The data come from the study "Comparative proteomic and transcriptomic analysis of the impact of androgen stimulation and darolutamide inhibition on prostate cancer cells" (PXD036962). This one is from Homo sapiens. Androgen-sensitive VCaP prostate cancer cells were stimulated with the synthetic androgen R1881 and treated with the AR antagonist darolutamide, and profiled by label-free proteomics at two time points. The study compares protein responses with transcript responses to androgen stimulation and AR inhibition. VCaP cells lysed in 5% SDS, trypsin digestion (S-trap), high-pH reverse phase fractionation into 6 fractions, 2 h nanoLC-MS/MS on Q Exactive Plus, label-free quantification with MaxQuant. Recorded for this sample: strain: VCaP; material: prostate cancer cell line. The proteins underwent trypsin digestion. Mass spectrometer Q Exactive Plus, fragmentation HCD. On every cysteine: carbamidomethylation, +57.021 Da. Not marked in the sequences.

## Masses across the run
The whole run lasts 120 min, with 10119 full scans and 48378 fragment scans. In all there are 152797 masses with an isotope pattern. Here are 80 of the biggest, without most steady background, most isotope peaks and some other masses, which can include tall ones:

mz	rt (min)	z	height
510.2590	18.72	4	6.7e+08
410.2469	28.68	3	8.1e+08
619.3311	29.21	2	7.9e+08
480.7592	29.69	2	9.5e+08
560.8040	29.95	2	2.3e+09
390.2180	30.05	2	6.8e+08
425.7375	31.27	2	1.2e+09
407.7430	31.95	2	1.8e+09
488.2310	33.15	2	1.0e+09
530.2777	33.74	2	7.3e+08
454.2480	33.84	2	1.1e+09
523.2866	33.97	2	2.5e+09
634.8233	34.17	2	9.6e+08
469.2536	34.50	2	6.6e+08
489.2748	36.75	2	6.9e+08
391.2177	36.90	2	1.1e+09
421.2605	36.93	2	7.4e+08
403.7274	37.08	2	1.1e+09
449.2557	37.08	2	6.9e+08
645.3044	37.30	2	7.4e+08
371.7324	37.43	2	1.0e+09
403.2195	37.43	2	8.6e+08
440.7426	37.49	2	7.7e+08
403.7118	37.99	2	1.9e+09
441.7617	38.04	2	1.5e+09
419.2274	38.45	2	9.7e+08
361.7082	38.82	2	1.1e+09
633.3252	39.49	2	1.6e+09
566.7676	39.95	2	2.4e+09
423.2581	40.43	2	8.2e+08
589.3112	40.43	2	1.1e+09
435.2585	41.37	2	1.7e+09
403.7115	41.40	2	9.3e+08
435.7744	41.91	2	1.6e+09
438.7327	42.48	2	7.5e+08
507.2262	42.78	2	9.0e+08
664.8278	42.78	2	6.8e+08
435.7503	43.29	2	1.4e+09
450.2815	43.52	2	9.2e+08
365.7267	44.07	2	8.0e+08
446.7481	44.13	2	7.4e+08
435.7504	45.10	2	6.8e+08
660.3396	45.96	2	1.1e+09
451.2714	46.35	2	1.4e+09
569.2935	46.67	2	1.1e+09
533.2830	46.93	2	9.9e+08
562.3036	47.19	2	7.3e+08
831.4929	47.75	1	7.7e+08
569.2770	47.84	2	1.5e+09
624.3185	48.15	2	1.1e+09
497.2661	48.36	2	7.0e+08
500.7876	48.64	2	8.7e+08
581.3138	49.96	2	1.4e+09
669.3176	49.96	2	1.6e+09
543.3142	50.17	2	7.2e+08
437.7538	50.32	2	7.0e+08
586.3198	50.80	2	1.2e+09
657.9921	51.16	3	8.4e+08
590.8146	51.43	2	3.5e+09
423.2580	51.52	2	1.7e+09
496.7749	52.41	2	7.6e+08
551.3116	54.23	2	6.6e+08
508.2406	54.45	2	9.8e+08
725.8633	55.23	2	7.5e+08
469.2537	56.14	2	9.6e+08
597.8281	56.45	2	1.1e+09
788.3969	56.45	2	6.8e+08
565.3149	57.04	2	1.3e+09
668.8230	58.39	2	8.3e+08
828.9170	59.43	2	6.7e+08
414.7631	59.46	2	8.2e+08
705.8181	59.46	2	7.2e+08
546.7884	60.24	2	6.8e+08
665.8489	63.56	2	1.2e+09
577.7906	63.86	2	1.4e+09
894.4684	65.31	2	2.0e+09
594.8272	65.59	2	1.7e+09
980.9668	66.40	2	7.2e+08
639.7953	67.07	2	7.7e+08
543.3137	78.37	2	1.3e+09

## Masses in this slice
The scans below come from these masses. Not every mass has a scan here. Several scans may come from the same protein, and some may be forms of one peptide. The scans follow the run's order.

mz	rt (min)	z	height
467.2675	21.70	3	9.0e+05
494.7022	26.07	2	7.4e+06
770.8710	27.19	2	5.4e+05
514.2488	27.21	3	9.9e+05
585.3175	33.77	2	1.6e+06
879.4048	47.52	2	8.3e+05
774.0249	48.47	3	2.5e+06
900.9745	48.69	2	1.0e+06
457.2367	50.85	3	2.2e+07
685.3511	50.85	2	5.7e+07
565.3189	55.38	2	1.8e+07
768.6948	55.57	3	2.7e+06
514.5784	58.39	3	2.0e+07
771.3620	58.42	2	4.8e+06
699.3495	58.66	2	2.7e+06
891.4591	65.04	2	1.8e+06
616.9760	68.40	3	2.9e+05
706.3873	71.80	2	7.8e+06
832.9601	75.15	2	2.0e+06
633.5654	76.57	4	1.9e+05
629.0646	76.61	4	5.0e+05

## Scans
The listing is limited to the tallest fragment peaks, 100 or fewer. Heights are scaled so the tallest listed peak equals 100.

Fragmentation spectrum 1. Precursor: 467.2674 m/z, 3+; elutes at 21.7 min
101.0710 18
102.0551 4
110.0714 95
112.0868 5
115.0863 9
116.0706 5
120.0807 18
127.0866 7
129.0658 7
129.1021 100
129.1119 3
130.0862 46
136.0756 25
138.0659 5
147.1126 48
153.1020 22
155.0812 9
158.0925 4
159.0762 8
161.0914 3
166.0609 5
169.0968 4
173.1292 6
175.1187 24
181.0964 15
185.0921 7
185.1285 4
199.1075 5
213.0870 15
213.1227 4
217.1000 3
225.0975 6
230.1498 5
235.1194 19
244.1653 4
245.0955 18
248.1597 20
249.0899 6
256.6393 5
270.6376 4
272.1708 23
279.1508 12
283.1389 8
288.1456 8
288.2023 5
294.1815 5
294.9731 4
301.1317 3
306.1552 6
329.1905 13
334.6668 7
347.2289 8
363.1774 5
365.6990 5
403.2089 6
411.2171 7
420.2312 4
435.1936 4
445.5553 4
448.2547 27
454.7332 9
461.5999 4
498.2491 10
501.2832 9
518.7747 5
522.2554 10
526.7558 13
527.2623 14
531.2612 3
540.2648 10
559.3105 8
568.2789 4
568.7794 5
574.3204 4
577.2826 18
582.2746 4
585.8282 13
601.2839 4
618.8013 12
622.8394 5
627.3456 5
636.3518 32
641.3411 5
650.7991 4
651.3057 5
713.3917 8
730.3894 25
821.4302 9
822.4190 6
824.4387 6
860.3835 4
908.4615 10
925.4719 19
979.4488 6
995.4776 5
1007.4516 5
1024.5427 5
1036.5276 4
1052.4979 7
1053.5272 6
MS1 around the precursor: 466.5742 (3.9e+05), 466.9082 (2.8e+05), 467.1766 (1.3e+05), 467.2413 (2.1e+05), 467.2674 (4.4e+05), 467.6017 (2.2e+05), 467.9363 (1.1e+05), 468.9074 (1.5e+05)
Annotated peaks:
147.1126 → y1
248.1597 → y2
347.2289 → y3
559.3105 → y5
585.8282 → y11^2
636.3518 → y12^2
230.1498 → b2
627.3456 → b12^2
129.1021 → y1-H2O
130.0862 → y1-NH3
116.0706 → y2-NH3^2
213.1227 → b2-NH3
518.7747 → b10-NH3^2
112.0868 → Imm-R-NH3
129.1119 → Imm-R
Sequence: KTVRPTSAPDVTK
Confidence in the match: 0.98
From: TRIO and F-actin-binding protein (TRIOBP, Q9H2D6)
Likely co-fragmented peptide: HPAPHQPGQPGFK [z=3] - b2 235.1194, y2 294.1815, b3 306.1552, b4 403.2089, y4 448.2547, b5 540.2648, y7 730.3894

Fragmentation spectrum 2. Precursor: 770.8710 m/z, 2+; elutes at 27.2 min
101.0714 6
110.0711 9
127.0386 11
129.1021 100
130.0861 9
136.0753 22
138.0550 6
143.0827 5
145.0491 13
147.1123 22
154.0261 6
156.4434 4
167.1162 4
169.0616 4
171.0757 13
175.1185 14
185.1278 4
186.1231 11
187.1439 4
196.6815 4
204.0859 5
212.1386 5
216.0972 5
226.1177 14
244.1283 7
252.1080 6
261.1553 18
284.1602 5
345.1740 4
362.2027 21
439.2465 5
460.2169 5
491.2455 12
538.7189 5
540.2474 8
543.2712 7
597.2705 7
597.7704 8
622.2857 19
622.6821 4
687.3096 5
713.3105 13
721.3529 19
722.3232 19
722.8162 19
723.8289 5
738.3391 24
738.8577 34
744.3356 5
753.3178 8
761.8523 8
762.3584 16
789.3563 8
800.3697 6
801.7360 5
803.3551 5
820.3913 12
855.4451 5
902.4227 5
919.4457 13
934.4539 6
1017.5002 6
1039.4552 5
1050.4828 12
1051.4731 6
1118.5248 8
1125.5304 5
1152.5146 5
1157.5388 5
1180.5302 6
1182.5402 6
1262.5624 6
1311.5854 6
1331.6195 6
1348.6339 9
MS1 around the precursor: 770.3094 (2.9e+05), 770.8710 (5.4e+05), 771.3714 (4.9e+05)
Annotated peaks:
147.1123 → y1
261.1553 → y2
362.2027 → y3
491.2455 → y4
622.2857 → y5
721.3529 → y6
934.4539 → y8
1182.5402 → y10
1311.5854 → y11
820.3913 → b7
919.4457 → b8
1050.4828 → b9
129.1021 → y1-H2O
130.0861 → y1-NH3
244.1283 → y2-NH3
345.1740 → y3-NH3
1017.5002 → y9-CH4SO
1348.6339 → y12-CH4SO
212.1386 → b2-H2O
803.3551 → b7-NH3
902.4227 → b8-NH3
1262.5624 → b11-H2O
761.8523 → precursor-H2O^2
762.3584 → precursor-NH3^2
Sequence: KTETM[+15.9949]NVVMETNK
Confidence in the match: 0.99
From: Nucleoprotein TPR (TPR, P12270)

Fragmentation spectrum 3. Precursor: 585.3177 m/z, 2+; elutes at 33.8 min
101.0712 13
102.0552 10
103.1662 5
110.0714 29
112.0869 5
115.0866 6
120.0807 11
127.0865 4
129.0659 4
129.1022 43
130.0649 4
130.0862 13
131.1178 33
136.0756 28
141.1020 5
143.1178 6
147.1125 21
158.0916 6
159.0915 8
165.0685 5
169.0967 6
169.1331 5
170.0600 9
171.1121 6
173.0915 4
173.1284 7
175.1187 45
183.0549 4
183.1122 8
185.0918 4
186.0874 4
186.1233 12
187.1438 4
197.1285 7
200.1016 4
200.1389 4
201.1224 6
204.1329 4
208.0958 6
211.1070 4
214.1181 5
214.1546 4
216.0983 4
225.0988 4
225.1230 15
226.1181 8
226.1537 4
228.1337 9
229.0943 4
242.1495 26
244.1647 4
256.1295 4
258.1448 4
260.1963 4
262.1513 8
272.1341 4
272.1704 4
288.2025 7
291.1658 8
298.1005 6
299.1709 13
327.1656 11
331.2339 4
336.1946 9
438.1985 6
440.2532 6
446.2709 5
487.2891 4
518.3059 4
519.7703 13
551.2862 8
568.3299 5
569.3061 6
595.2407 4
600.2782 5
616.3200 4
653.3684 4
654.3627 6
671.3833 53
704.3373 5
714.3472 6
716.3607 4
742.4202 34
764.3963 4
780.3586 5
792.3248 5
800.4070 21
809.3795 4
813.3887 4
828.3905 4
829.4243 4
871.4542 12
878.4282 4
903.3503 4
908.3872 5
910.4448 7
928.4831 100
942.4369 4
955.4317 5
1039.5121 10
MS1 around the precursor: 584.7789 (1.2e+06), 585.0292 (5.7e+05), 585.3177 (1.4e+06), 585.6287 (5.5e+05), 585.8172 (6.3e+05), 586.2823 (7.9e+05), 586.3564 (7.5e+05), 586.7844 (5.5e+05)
Annotated peaks:
175.1187 → y1
288.2025 → y2
446.2709 → y4
671.3833 → y6
336.1946 → y6^2
742.4202 → y7
871.4542 → y8
928.4831 → y9
242.1495 → b2
299.1709 → b3
158.0916 → y1-NH3
653.3684 → y6-H2O
1039.5121 → y10-NH3
519.7703 → y10-H2O^2
225.1230 → b2-NH3
214.1546 → a2
101.0712 → Imm-Q
102.0552 → Imm-E
112.0869 → Imm-R-NH3
Sequence: LQGEAPQSALR
Confidence in the match: 0.99
From: TRIO and F-actin-binding protein (TRIOBP, Q9H2D6)

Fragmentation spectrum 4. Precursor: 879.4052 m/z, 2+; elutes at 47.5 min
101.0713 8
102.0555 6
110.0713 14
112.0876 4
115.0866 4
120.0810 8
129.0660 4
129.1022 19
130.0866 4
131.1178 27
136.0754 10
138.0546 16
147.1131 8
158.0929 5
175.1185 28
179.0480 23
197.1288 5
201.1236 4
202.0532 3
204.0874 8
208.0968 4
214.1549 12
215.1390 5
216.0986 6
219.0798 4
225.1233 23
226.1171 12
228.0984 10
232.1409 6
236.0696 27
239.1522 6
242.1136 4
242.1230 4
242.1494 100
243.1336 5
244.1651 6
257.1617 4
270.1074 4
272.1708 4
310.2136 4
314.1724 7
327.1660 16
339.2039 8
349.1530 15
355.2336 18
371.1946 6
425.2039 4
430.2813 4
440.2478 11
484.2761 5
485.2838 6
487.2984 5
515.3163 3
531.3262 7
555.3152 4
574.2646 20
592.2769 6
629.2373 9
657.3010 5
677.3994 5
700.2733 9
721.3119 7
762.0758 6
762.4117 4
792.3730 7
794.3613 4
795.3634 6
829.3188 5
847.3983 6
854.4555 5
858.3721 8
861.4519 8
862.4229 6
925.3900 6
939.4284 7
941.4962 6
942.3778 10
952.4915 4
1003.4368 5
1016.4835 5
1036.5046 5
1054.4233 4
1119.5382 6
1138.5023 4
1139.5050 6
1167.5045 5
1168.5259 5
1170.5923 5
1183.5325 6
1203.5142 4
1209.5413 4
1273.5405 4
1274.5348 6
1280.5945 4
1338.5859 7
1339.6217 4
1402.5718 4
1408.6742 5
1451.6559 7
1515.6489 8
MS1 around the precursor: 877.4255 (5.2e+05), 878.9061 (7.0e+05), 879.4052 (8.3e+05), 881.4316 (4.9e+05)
Annotated peaks:
179.0480 → y1
236.0696 → y2
349.1530 → y3
574.2646 → y5
1273.5405 → y11
1402.5718 → y12
1515.6489 → y13
242.1494 → b2
355.2336 → b3
484.2761 → b4
555.3152 → b5
1036.5046 → b9
1183.5325 → b10
592.2769 → b10^2
1280.5945 → b11
657.3010 → y6-CH4SO
794.3613 → y7-CH4SO
1451.6559 → y13-CH4SO
225.1233 → b2-NH3
1119.5382 → b10-CH4SO
214.1549 → a2
314.1724 → internal-LEA
339.2039 → internal-PQL
371.1946 → internal-QLE
101.0713 → Imm-Q
102.0555 → Imm-E
110.0713 → Imm-H
795.3634 → y7-CH4SO+i
1274.5348 → y11+i
Sequence: IQLEASEQHM[+15.9949]PQLGC picked at isotope +1
Confidence in the match: 0.99
From: Rap1 GTPase-activating protein 1 (RAP1GAP, P47736)

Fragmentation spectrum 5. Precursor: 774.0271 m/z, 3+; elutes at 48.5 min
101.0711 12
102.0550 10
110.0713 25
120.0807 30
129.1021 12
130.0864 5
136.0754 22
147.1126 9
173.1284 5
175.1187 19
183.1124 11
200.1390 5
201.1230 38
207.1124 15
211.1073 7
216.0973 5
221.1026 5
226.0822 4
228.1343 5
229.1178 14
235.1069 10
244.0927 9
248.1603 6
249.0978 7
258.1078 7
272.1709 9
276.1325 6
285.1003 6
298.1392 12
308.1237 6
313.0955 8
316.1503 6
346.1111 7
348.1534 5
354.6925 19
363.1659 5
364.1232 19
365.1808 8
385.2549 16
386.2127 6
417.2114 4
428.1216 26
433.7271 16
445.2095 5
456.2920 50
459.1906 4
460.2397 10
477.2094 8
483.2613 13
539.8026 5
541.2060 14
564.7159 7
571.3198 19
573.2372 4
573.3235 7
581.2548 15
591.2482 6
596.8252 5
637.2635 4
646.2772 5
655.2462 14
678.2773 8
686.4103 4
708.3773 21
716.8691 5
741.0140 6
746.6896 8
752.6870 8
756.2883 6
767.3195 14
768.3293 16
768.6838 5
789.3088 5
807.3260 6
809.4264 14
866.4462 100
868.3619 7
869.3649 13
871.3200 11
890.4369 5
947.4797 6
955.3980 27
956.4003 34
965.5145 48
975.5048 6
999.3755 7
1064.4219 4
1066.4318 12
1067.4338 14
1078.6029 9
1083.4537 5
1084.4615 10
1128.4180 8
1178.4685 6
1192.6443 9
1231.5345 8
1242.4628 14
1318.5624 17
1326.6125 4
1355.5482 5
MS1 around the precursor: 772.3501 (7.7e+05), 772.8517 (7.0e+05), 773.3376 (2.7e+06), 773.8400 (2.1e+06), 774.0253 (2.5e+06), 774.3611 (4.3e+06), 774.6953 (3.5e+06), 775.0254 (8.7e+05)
Annotated peaks:
175.1187 → y1
385.2549 → y3
456.2920 → y4
571.3198 → y5
708.3773 → y6
354.6925 → y6^2
809.4264 → y7
866.4462 → y8
433.7271 → y8^2
965.5145 → y9
483.2613 → y9^2
1078.6029 → y10
539.8026 → y10^2
1192.6443 → y11
596.8252 → y11^2
890.4369 → y16^2
313.0955 → b2
428.1216 → b3
541.2060 → b4
655.2462 → b5
756.2883 → b6
871.3200 → b7
999.3755 → b8
1128.4180 → b9
564.7159 → b9^2
1242.4628 → b10
1355.5482 → b11
678.2773 → b11^2
716.8691 → y13-NH3^2
249.0978 → b2-CH4SO
364.1232 → b3-CH4SO
477.2094 → b4-CH4SO
591.2482 → b5-CH4SO
807.3260 → b7-CH4SO
1064.4219 → b9-CH4SO
1178.4685 → b10-CH4SO
285.1003 → a2
752.6870 → precursor-CH4SO^3
200.1390 → internal-LN-CO
201.1230 → internal-DL-CO
216.0973 → internal-NT
228.1343 → internal-LN
229.1178 → internal-DL
244.0927 → internal-DQ
258.1078 → internal-QE
101.0711 → Imm-Q
102.0550 → Imm-E
110.0713 → Imm-H
Sequence: [+27.9949]-M[+15.9949]HDLNTDQENLVGTHDAPIR
Confidence in the match: 0.80
From: Mitotic checkpoint protein BUB3 (BUB3, O43684), if the peptide is right

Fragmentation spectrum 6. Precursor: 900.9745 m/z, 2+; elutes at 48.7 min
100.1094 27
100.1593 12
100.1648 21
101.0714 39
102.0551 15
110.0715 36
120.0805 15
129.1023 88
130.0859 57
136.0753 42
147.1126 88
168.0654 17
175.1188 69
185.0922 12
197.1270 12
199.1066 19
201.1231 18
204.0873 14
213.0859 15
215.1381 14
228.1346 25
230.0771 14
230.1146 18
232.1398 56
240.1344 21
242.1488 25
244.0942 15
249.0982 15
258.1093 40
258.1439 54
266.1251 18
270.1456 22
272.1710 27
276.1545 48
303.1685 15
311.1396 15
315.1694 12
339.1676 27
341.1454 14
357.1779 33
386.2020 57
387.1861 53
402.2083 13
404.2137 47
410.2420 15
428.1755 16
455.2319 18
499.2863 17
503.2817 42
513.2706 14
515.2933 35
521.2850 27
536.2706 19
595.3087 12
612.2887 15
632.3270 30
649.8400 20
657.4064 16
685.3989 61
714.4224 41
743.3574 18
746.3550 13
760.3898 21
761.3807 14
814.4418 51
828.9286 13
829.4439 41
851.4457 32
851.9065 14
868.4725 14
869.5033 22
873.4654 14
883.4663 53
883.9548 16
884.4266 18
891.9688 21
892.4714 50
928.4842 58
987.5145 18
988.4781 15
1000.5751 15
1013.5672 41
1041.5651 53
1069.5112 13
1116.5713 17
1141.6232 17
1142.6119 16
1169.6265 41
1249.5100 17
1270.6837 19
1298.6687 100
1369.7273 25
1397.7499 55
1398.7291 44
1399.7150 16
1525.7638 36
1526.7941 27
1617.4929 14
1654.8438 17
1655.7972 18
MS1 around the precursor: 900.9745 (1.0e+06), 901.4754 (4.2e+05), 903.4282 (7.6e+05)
Annotated peaks:
147.1126 → y1
276.1545 → y2
404.2137 → y3
503.2817 → y4
632.3270 → y5
760.3898 → y6
873.4654 → y7
987.5145 → y8
402.2083 → b4
515.2933 → b5
685.3989 → b7
814.4418 → b8
928.4842 → b9
1041.5651 → b10
521.2850 → b10^2
1169.6265 → b11
1298.6687 → b12
649.8400 → b12^2
1397.7499 → b13
1654.8438 → b15
129.1023 → y1-H2O
130.0859 → y1-NH3
258.1439 → y2-H2O
386.2020 → y3-H2O
387.1861 → y3-NH3
743.3574 → y6-NH3
657.4064 → a7
1013.5672 → a10
891.9688 → precursor-H2O^2
892.4714 → precursor-NH3^2
228.1346 → internal-NI
230.1146 → internal-QE-CO
242.1488 → internal-IQ
244.0942 → internal-EN
258.1093 → internal-QE
339.1676 → internal-IEN-H2O
357.1779 → internal-IEN
101.0714 → Imm-Q
102.0551 → Imm-E
Sequence: RSSAIGIENIQEVQEK
Confidence in the match: 0.99
From: Rap1 GTPase-activating protein 1 (RAP1GAP, P47736)

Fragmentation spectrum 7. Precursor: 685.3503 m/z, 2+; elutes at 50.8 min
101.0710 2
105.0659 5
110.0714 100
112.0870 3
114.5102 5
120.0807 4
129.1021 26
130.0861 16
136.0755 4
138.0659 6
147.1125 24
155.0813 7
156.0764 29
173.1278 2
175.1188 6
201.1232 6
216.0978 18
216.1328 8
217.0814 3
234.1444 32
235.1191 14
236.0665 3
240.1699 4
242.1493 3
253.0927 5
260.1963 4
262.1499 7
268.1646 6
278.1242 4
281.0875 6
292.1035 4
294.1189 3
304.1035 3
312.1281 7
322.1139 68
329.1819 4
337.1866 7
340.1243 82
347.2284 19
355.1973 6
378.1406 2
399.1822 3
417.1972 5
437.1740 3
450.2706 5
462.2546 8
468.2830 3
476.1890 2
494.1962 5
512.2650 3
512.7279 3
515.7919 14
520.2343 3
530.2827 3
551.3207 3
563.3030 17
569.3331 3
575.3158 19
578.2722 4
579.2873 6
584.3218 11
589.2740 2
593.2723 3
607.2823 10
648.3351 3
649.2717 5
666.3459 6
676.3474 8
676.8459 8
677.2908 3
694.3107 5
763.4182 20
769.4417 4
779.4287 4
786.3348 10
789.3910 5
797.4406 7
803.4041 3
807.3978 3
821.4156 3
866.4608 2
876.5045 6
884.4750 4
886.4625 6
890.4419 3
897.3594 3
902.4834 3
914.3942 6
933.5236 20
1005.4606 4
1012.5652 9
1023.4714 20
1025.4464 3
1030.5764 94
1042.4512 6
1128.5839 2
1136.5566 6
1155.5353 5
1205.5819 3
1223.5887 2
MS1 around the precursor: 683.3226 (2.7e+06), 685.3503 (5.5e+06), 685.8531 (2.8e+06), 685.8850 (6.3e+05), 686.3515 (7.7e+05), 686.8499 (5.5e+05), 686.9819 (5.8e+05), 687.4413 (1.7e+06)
Annotated peaks:
147.1125 → y1
234.1444 → y2
347.2284 → y3
462.2546 → y4
563.3030 → y5
763.4182 → y7
876.5045 → y8
933.5236 → y9
1030.5764 → y10
515.7919 → y10^2
584.3218 → y11^2
340.1243 → b3
437.1740 → b4
494.1962 → b5
607.2823 → b6
694.3107 → b7
807.3978 → b8
1023.4714 → b10
1136.5566 → b11
1223.5887 → b12
129.1021 → y1-H2O
130.0861 → y1-NH3
216.1328 → y2-H2O
1012.5652 → y10-H2O
575.3158 → y11-H2O^2
322.1139 → b3-H2O
476.1890 → b5-H2O
589.2740 → b6-H2O
789.3910 → b8-H2O
890.4419 → b9-H2O
1005.4606 → b10-H2O
1205.5819 → b12-H2O
312.1281 → a3
579.2873 → a6
676.3474 → precursor-H2O^2
155.0813 → internal-PG
173.1278 → internal-IS-CO
201.1232 → internal-IS
217.0814 → internal-TD
235.1191 → internal-HP
253.0927 → internal-DH
268.1646 → internal-PGI
355.1973 → internal-PGIS
417.1972 → internal-SITD
468.2830 → internal-PGISI
110.0714 → Imm-H
676.8459 → precursor-H2O^2+i
Sequence: SDHPGISITDLSK
Confidence in the match: 0.99
From: FACT complex subunit SSRP1 (SSRP1, Q08945)

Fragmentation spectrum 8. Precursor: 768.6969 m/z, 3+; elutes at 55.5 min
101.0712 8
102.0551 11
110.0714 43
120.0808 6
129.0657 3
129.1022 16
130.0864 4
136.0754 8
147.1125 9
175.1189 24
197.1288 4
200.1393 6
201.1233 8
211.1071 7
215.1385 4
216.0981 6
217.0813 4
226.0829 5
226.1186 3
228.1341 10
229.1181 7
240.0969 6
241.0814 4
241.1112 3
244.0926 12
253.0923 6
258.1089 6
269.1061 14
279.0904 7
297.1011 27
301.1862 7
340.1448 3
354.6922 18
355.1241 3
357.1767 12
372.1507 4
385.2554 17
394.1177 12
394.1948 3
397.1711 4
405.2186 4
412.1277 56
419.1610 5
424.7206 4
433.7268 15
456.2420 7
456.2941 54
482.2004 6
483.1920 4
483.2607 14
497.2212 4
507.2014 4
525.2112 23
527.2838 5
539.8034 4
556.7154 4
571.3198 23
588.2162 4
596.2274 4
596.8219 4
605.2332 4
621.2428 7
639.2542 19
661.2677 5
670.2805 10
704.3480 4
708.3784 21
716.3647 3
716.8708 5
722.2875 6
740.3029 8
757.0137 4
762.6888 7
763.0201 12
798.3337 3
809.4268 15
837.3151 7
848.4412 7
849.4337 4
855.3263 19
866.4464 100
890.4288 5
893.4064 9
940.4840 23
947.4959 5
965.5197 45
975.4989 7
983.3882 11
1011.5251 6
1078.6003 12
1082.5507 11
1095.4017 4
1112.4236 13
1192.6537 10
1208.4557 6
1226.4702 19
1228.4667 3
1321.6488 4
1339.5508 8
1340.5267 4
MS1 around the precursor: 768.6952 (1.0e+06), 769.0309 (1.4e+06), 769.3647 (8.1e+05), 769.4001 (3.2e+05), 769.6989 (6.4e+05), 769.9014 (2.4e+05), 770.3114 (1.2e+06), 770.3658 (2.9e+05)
Annotated peaks:
175.1189 → y1
385.2554 → y3
456.2941 → y4
571.3198 → y5
708.3784 → y6
354.6922 → y6^2
809.4268 → y7
405.2186 → y7^2
866.4464 → y8
433.7268 → y8^2
965.5197 → y9
483.2607 → y9^2
1078.6003 → y10
539.8034 → y10^2
1192.6537 → y11
596.8219 → y11^2
890.4288 → y16^2
297.1011 → b2
412.1277 → b3
525.2112 → b4
639.2542 → b5
740.3029 → b6
855.3263 → b7
983.3882 → b8
1112.4236 → b9
556.7154 → b9^2
1226.4702 → b10
1339.5508 → b11
670.2805 → b11^2
848.4412 → y8-H2O
424.7206 → y8-H2O^2
947.4959 → y9-H2O
716.3647 → y13-H2O^2
279.0904 → b2-H2O
394.1177 → b3-H2O
507.2014 → b4-H2O
621.2428 → b5-H2O
722.2875 → b6-H2O
837.3151 → b7-H2O
419.1610 → b7-H2O^2
483.1920 → b8-H2O^2
1095.4017 → b9-NH3
1208.4557 → b10-H2O
605.2332 → b10-NH3^2
269.1061 → a2
762.6888 → precursor-H2O^3
763.0201 → precursor-NH3^3
200.1393 → internal-LN-CO
201.1233 → internal-DL-CO
216.0981 → internal-NT
217.0813 → internal-TD
228.1341 → internal-LN
229.1181 → internal-DL
240.0969 → internal-QE-H2O
244.0926 → internal-DQ
253.0923 → internal-HD
258.1089 → internal-QE
357.1767 → internal-ENL
372.1507 → internal-QEN
456.2420 → internal-ENLV
101.0712 → Imm-Q
102.0551 → Imm-E
110.0714 → Imm-H
716.8708 → y13-H2O^2+i
Sequence: [+27.9949]-MHDLNTDQENLVGTHDAPIR
Confidence in the match: 0.85
From: Mitotic checkpoint protein BUB3 (BUB3, O43684)

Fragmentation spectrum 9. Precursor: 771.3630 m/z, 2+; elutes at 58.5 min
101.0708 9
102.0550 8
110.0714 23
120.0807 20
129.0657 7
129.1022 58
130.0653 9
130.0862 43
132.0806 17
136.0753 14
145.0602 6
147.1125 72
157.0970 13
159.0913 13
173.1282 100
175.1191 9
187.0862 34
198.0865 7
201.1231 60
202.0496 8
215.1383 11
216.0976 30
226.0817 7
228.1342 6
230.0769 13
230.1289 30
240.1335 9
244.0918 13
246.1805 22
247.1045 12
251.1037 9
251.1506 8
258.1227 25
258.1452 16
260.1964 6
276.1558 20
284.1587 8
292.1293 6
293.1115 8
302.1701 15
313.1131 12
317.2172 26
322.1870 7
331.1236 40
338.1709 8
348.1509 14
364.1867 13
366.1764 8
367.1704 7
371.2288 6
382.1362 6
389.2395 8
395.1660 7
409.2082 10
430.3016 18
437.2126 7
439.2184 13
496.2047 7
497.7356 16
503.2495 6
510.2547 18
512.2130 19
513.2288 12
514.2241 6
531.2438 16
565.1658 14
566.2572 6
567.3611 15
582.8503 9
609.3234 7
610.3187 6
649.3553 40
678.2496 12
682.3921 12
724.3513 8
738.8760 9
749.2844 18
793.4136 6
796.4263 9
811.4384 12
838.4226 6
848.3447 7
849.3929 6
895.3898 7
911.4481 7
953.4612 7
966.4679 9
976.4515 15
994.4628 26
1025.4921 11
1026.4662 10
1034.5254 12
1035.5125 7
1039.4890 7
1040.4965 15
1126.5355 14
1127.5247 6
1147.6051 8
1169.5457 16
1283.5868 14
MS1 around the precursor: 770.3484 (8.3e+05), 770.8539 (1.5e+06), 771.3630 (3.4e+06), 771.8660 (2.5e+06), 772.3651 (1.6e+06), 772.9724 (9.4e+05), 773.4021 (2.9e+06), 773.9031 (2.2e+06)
Annotated peaks:
147.1125 → y1
276.1558 → y2
389.2395 → y3
649.3553 → y5
796.4263 → y6
911.4481 → y7
1025.4921 → y8
1126.5355 → y9
157.0970 → b2
130.0862 → y1-NH3
258.1452 → y2-H2O
371.2288 → y3-H2O
129.1022 → a2
313.1131 → internal-DTN-H2O
331.1236 → internal-DTN
503.2495 → internal-PYLE
102.0550 → Imm-E
120.0807 → Imm-F
136.0753 → Imm-Y
Sequence: VGSGDTNN[+0.9840]FPYLEK
Confidence in the match: 0.90
Other contenders: VGSGDTN[+0.9840]NFPYLEK (0.05)
Positional isomers that this scan does not fully resolve.
From: N-acetylneuraminate-9-phosphate synthase (NANS, Q9NR45)

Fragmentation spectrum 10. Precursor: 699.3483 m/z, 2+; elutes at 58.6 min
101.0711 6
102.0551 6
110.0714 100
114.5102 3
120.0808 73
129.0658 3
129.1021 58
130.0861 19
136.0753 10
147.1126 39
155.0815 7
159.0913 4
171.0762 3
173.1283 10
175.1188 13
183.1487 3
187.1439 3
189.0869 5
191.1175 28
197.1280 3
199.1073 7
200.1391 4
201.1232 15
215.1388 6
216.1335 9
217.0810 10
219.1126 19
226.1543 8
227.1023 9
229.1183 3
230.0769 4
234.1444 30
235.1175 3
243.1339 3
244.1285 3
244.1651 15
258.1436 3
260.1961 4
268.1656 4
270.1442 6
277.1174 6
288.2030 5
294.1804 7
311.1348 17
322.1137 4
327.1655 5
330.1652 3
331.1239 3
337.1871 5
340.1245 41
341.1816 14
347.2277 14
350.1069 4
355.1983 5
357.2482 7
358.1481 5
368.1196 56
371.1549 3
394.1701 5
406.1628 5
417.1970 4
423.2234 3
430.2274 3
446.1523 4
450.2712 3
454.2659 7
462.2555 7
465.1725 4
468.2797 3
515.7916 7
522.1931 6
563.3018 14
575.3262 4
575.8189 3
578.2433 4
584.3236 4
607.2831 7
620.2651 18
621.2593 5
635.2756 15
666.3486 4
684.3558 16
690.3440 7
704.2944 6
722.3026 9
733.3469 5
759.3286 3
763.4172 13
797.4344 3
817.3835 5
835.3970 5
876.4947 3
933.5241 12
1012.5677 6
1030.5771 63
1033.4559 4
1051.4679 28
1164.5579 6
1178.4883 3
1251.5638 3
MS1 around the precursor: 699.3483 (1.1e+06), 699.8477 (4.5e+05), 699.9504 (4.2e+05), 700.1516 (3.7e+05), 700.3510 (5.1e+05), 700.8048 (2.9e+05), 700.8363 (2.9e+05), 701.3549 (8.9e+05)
Compared with scan 7, the neutral mass is about 28.00 Da heavier. Shared peaks include that scan's y4, y5, y7, y8, y9, y10, y10^2 and y11^2. Moved by the same mass: that scan's b3 to 368.1196, b4 to 465.1725, b5 to 522.1931, b6 to 635.2756, b7 to 722.3026.
Annotated peaks:
147.1126 → y1
234.1444 → y2
347.2277 → y3
462.2555 → y4
563.3018 → y5
763.4172 → y7
876.4947 → y8
933.5241 → y9
1030.5771 → y10
515.7916 → y10^2
584.3236 → y11^2
368.1196 → b3
465.1725 → b4
522.1931 → b5
635.2756 → b6
722.3026 → b7
835.3970 → b8
1051.4679 → b10
1164.5579 → b11
129.1021 → y1-H2O
130.0861 → y1-NH3
216.1335 → y2-H2O
1012.5677 → y10-H2O
350.1069 → b3-H2O
704.2944 → b7-H2O
817.3835 → b8-H2O
1033.4559 → b10-H2O
340.1245 → a3
607.2831 → a6
690.3440 → precursor-H2O^2
155.0815 → internal-PG
173.1283 → internal-IS-CO
187.1439 → internal-IT-CO
189.0869 → internal-TD-CO
197.1280 → internal-IT-H2O
201.1232 → internal-IS
215.1388 → internal-IT
217.0810 → internal-TD
229.1183 → internal-DL
235.1175 → internal-HP
258.1436 → internal-GIS
268.1656 → internal-PGI
330.1652 → internal-ITD
355.1983 → internal-PGIS
417.1970 → internal-SITD
468.2797 → internal-PGISI
110.0714 → Imm-H
Sequence: [+27.9949]-SDHPGISITDLSK
Confidence in the match: 0.75
Other contenders: S[+27.9949]DHPGISITDLSK (0.05)
Positional isomers that this scan does not fully resolve.
From: FACT complex subunit SSRP1 (SSRP1, Q08945)

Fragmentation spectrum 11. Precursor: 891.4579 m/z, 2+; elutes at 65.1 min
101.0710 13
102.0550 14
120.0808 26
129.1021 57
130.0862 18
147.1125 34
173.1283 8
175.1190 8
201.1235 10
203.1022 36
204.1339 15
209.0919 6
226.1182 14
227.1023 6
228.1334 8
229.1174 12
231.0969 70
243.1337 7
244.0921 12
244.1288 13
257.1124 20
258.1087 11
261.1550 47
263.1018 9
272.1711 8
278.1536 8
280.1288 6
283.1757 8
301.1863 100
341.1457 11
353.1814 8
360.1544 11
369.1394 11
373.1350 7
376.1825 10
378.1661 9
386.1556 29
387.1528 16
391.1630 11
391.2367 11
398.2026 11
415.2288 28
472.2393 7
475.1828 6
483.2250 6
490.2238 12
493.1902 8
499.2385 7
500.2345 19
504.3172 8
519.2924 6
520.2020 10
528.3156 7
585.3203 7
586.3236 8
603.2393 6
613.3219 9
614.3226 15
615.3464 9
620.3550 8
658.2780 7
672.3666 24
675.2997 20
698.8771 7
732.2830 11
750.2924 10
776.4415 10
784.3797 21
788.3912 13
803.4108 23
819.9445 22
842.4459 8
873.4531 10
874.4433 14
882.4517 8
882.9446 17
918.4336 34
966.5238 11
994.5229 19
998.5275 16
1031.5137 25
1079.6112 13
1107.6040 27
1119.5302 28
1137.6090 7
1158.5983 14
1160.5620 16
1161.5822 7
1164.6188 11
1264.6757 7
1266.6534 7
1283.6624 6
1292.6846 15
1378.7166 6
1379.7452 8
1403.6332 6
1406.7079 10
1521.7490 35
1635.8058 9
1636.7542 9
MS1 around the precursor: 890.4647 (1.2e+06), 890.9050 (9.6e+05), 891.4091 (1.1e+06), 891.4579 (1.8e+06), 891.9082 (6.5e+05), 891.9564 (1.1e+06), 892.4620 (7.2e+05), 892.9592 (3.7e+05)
Annotated peaks:
147.1125 → y1
261.1550 → y2
376.1825 → y3
490.2238 → y4
675.2997 → y6
788.3912 → y7
998.5275 → y9
1283.6624 → y11
698.8771 → y12^2
819.9445 → y14^2
257.1124 → b2
386.1556 → b3
499.2385 → b4
784.3797 → b6
994.5229 → b8
1107.6040 → b9
1164.6188 → b10
1292.6846 → b11
1406.7079 → b12
1521.7490 → b13
1635.8058 → b14
129.1021 → y1-H2O
130.0862 → y1-NH3
244.1288 → y2-NH3
658.2780 → y6-NH3
1137.6090 → y10-NH3
1266.6534 → y11-NH3
1379.7452 → y12-NH3
229.1174 → a2
966.5238 → a8
1079.6112 → a9
882.4517 → precursor-H2O^2
882.9446 → precursor-NH3^2
101.0710 → Imm-Q
102.0550 → Imm-E
Sequence: [+27.9949]-DLEIERPILGQNDNK
Confidence in the match: 0.85
From: Protein NDRG3 (NDRG3, Q9UGV2)

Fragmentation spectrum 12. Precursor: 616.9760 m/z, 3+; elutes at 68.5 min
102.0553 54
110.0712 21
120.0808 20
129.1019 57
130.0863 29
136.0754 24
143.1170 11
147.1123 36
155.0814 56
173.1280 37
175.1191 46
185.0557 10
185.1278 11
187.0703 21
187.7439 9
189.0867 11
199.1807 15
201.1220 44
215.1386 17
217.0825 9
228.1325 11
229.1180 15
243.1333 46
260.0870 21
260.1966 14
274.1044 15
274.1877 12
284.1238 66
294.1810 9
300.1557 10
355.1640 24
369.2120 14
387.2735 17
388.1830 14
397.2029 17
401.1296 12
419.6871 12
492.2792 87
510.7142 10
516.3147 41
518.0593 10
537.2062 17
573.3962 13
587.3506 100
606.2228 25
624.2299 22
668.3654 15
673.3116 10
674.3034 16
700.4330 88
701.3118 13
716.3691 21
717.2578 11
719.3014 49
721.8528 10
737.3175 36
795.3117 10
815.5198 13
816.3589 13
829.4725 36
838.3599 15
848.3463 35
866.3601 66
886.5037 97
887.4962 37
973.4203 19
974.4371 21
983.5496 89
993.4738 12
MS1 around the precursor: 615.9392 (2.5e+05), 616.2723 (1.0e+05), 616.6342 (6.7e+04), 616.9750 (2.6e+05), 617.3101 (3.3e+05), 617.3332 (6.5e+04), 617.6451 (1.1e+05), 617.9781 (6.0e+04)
Annotated peaks:
175.1191 → y1
274.1877 → y2
387.2735 → y3
516.3147 → y4
587.3506 → y5
294.1810 → y5^2
700.4330 → y6
829.4725 → y7
886.5037 → y8
983.5496 → y9
492.2792 → y9^2
537.2062 → b6
624.2299 → b7
737.3175 → b8
866.3601 → b9
510.7142 → b11^2
606.2228 → b7-H2O
719.3014 → b8-H2O
848.3463 → b9-H2O
155.0814 → internal-PG
173.1280 → internal-SL-CO
185.0557 → internal-SD[-18.0106]
185.1278 → internal-LA
187.0703 → internal-GE
201.1220 → internal-SL
215.1386 → internal-LE-CO
243.1333 → internal-LE
284.1238 → internal-EPG
300.1557 → internal-GEL
102.0553 → Imm-E
110.0712 → Imm-H
Sequence: GSD[-18.0106]HSASLEPGELAELVR
Confidence in the match: 0.35
Other contenders: GSDHS[-18.0106]ASLEPGELAELVR (0.25); GSDHSAS[-18.0106]LEPGELAELVR (0.15); GS[-18.0106]DHSASLEPGELAELVR (0.10)
Positional isomers that this scan does not fully resolve.
From: N-acetylneuraminate-9-phosphate synthase (NANS, Q9NR45)

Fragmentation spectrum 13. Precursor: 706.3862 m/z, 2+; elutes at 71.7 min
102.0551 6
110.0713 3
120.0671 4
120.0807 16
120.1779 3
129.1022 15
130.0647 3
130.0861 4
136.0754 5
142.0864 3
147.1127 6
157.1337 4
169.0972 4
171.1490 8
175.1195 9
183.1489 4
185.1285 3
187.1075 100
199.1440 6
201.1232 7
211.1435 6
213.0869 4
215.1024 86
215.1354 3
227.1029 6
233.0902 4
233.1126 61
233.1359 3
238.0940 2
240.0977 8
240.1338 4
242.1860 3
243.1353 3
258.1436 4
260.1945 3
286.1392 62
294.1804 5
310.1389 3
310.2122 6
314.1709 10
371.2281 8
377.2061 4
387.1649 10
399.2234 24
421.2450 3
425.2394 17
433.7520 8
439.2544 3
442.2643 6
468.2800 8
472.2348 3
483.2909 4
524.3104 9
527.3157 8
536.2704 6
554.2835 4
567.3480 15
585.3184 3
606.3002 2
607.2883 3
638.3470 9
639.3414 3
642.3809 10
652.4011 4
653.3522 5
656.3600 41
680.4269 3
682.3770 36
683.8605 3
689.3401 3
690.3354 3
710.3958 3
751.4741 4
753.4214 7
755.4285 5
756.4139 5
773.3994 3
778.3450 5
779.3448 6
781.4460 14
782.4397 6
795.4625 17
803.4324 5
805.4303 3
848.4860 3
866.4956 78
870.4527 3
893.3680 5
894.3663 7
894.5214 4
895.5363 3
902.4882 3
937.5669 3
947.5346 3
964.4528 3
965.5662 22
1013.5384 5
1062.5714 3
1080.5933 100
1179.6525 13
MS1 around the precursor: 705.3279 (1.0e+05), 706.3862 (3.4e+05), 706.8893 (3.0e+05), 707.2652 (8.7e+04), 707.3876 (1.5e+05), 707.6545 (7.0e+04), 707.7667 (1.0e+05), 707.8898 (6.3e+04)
Annotated peaks:
233.1126 → y2
756.4139 → y7
215.1024 → b2
286.1392 → b3
399.2234 → b4
527.3157 → b5
656.3600 → b6
377.2061 → b7^2
866.4956 → b8
433.7520 → b8^2
965.5662 → b9
483.2909 → b9^2
1080.5933 → b10
1179.6525 → b11
314.1709 → y3-H2O
638.3470 → b6-H2O
848.4860 → b8-H2O
425.2394 → b8-NH3^2
1062.5714 → b10-H2O
187.1075 → a2
258.1436 → a3
371.2281 → a4
937.5669 → a9
157.1337 → internal-AI-CO
171.1490 → internal-VV-CO
183.1489 → internal-PL-CO
185.1285 → internal-AI
199.1440 → internal-VV
211.1435 → internal-PL
227.1029 → internal-EP
242.1860 → internal-IK
310.2122 → internal-PLV
439.2544 → internal-EPLV
442.2643 → internal-AIKE
468.2800 → internal-IKEP
524.3104 → internal-PLVDV
102.0551 → Imm-E
Sequence: DVAIKEPLVDVVD
Confidence in the match: 0.99
From: Protein arginine N-methyltransferase 1 (PRMT1, Q99873)

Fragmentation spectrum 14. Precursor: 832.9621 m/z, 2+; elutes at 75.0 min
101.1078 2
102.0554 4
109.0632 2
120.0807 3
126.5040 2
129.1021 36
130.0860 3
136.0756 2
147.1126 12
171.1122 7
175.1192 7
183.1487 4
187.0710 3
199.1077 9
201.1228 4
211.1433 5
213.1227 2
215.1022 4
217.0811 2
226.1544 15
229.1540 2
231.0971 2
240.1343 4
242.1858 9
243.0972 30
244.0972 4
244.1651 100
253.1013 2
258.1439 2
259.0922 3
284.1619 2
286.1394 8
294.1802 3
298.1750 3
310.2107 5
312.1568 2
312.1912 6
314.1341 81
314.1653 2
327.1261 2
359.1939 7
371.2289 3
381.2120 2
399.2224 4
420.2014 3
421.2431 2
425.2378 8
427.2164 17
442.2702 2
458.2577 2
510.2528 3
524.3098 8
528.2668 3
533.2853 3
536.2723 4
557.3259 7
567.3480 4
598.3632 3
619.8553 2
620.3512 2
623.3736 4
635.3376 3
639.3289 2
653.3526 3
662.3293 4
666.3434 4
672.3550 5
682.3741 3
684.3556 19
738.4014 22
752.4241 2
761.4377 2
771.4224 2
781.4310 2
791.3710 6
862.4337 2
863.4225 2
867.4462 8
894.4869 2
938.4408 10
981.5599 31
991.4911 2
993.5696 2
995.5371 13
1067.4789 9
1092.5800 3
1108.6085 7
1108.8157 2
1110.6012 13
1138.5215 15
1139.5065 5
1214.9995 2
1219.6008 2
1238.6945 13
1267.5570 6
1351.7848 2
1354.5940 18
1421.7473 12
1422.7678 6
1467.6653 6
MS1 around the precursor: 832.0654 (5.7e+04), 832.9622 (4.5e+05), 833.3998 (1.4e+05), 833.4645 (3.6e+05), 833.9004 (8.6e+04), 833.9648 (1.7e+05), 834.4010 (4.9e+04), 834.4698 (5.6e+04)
Annotated peaks:
147.1126 → y1
244.1651 → y2
359.1939 → y3
458.2577 → y4
557.3259 → y5
672.3550 → y6
771.4224 → y7
981.5599 → y9
1110.6012 → y10
1238.6945 → y11
619.8553 → y11^2
1351.7848 → y12
761.4377 → y14^2
243.0972 → b2
314.1341 → b3
427.2164 → b4
684.3556 → b6
894.4869 → b8
993.5696 → b9
1421.7473 → b13
129.1021 → y1-H2O
130.0860 → y1-NH3
226.1544 → y2-H2O
1092.5800 → y10-H2O
666.3434 → b6-H2O
215.1022 → a2
286.1394 → a3
399.2224 → a4
171.1122 → internal-VA
183.1487 → internal-PL-CO
211.1433 → internal-PL
240.1343 → internal-KE-H2O
242.1858 → internal-IK
258.1439 → internal-KE
310.2107 → internal-PLV
312.1568 → internal-VDP
371.2289 → internal-IKE
425.2378 → internal-PLVD
524.3098 → internal-PLVDV
623.3736 → internal-PLVDVV
101.1078 → Imm-K
102.0554 → Imm-E
620.3512 → y11^2+i
Sequence: [+27.9949]-DVAIKEPLVDVVDPK
Confidence in the match: 0.90
From: Protein arginine N-methyltransferase 1 (PRMT1, Q99873)

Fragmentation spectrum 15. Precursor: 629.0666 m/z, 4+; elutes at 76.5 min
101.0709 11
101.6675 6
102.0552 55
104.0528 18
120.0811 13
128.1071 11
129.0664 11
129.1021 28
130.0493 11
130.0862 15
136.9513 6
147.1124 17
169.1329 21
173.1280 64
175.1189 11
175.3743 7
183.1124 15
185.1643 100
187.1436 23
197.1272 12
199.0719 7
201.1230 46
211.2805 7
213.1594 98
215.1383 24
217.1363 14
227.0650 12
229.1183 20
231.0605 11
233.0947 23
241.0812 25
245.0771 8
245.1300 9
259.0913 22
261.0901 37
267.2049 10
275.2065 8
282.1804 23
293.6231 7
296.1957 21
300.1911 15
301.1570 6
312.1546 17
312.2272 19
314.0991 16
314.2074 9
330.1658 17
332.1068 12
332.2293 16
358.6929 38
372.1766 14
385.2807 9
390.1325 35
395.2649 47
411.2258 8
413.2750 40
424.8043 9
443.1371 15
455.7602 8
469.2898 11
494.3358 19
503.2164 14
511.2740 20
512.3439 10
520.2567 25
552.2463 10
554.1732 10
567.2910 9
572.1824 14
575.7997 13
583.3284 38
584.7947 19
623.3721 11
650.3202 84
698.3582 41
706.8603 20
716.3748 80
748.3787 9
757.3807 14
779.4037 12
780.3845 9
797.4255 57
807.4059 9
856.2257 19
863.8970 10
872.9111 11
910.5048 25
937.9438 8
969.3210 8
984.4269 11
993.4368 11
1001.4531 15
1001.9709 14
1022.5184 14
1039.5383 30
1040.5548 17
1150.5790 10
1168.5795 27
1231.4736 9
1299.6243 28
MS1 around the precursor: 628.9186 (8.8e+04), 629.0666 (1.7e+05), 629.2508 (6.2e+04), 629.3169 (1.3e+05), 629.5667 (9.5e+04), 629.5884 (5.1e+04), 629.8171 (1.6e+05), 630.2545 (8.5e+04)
Annotated peaks:
147.1124 → y1
275.2065 → y2
332.2293 → y3
469.2898 → y4
583.3284 → y5
698.3582 → y6
797.4255 → y7
910.5048 → y8
455.7602 → y8^2
1039.5383 → y9
1168.5795 → y10
584.7947 → y10^2
1299.6243 → y11
650.3202 → y11^2
706.8603 → y12^2
757.3807 → y13^2
1001.4531 → y17^2
213.1594 → b2
312.2272 → b3
413.2750 → b4
512.3439 → b5
129.1021 → y1-H2O
130.0862 → y1-NH3
779.4037 → y7-H2O
780.3845 → y7-NH3
1022.5184 → y9-NH3
511.2740 → y9-H2O^2
1150.5790 → y10-H2O
575.7997 → y10-H2O^2
748.3787 → y13-H2O^2
863.8970 → y15-NH3^2
395.2649 → b4-H2O
494.3358 → b5-H2O
623.3721 → b6-H2O
185.1643 → a2
385.2807 → a4
173.1280 → internal-VT-CO
183.1124 → internal-VT-H2O
187.1436 → internal-TI-CO
197.1272 → internal-TI-H2O
201.1230 → internal-VT
215.1383 → internal-TI
217.1363 → internal-IM-CO
227.0650 → internal-ED-H2O
229.1183 → internal-VE
231.0605 → internal-DD
233.0947 → internal-ME-CO
241.0812 → internal-EE-H2O
245.0771 → internal-ED
245.1300 → internal-IM
259.0913 → internal-EE
261.0901 → internal-ME
282.1804 → internal-VTV-H2O
296.1957 → internal-LVT-H2O
300.1911 → internal-VTV
312.1546 → internal-TVE-H2O
314.0991 → internal-DDT-H2O
314.2074 → internal-LVT
330.1658 → internal-TVE
332.1068 → internal-DDT
372.1766 → internal-EEL
390.1325 → internal-MEE
503.2164 → internal-IMEE
102.0552 → Imm-E
104.0528 → Imm-M
Sequence: VLVTVEEDDTIMEELVDNHGKK
Confidence in the match: 0.99
From: N-acetylneuraminate-9-phosphate synthase (NANS, Q9NR45)

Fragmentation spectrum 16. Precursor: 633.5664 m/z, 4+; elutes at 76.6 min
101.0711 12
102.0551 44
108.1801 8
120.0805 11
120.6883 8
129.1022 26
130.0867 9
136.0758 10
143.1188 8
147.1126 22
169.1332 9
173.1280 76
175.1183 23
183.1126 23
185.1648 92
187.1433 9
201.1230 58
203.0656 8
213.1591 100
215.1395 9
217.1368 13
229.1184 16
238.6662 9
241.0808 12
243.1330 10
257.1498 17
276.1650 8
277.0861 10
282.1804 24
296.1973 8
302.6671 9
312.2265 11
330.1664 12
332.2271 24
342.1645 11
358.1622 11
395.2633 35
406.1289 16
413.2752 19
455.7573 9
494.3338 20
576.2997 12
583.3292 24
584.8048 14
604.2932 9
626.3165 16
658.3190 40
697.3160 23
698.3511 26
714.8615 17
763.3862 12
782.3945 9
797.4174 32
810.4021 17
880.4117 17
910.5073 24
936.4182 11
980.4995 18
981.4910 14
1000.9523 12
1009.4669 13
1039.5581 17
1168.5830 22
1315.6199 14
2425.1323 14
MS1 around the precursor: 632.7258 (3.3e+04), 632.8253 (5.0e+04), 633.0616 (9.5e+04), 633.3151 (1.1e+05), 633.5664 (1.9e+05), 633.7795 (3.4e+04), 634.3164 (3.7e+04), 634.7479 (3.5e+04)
Annotated peaks:
147.1126 → y1
332.2271 → y3
583.3292 → y5
698.3511 → y6
797.4174 → y7
910.5073 → y8
455.7573 → y8^2
1039.5581 → y9
1168.5830 → y10
584.8048 → y10^2
1315.6199 → y11
658.3190 → y11^2
714.8615 → y12^2
880.4117 → y15^2
1009.4669 → y17^2
213.1591 → b2
312.2265 → b3
413.2752 → b4
129.1022 → y1-H2O
130.0867 → y1-NH3
626.3165 → y11-CH4SO^2
936.4182 → y16-NH3^2
1000.9523 → y17-NH3^2
395.2633 → b4-H2O
494.3338 → b5-H2O
185.1648 → a2
173.1280 → internal-VT-CO
183.1126 → internal-VT-H2O
187.1433 → internal-TI-CO
201.1230 → internal-VT
215.1395 → internal-TI
229.1184 → internal-VE
243.1330 → internal-EL
277.0861 → internal-M[+15.9949]E
330.1664 → internal-TVE
358.1622 → internal-VEE
406.1289 → internal-M[+15.9949]EE
102.0551 → Imm-E
Sequence: VLVTVEEDDTIM[+15.9949]EELVDNHGKK picked at isotope +2
Confidence in the match: 0.99
From: N-acetylneuraminate-9-phosphate synthase (NANS, Q9NR45)

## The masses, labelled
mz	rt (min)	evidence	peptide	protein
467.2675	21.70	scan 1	KTVRPTSAPDVTK	TRIOBP
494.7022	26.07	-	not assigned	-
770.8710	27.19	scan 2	KTETM[+15.9949]NVVMETNK	TPR
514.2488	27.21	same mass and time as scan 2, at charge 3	KTETM[+15.9949]NVVMETNK	TPR
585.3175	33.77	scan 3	LQGEAPQSALR	TRIOBP
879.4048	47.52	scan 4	IQLEASEQHM[+15.9949]PQLGC picked at isotope +1	RAP1GAP
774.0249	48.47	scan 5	[+27.9949]-M[+15.9949]HDLNTDQENLVGTHDAPIR (uncertain)	BUB3, if the peptide is right
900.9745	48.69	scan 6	RSSAIGIENIQEVQEK	RAP1GAP
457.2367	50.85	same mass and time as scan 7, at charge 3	SDHPGISITDLSK	SSRP1
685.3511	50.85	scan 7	SDHPGISITDLSK	SSRP1
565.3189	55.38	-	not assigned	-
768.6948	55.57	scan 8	[+27.9949]-MHDLNTDQENLVGTHDAPIR	BUB3
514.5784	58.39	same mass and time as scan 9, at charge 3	VGSGDTNN[+0.9840]FPYLEK (site uncertain)	NANS
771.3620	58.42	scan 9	VGSGDTNN[+0.9840]FPYLEK (site uncertain)	NANS
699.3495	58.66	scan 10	[+27.9949]-SDHPGISITDLSK (site uncertain)	SSRP1
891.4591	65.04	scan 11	[+27.9949]-DLEIERPILGQNDNK	NDRG3
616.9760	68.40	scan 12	GSD[-18.0106]HSASLEPGELAELVR (site uncertain)	NANS
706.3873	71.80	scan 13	DVAIKEPLVDVVD	PRMT1
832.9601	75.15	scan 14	[+27.9949]-DVAIKEPLVDVVDPK	PRMT1
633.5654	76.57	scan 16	VLVTVEEDDTIM[+15.9949]EELVDNHGKK picked at isotope +2	NANS
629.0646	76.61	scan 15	VLVTVEEDDTIMEELVDNHGKK	NANS

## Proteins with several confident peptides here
- Scans 1 and 3: 2 peptides of TRIO and F-actin-binding protein (TRIOBP, Q9H2D6). These scans cover residues 1884-1896 and 2084-2094 of its 2365 residues.
- Scans 4 and 6: 2 peptides of Rap1 GTPase-activating protein 1 (RAP1GAP, P47736). These scans cover residues 497-512 and 649-663 of its 663 residues.
- Scans 9, 12, 15 and 16: 3 peptides of N-acetylneuraminate-9-phosphate synthase (NANS, Q9NR45). These scans cover residues 132-145, 247-264 and 335-356 of its 359 residues.
- Scans 13 and 14: 2 peptides of Protein arginine N-methyltransferase 1 (PRMT1, Q99873). These scans cover residues 229-243 of its 371 residues.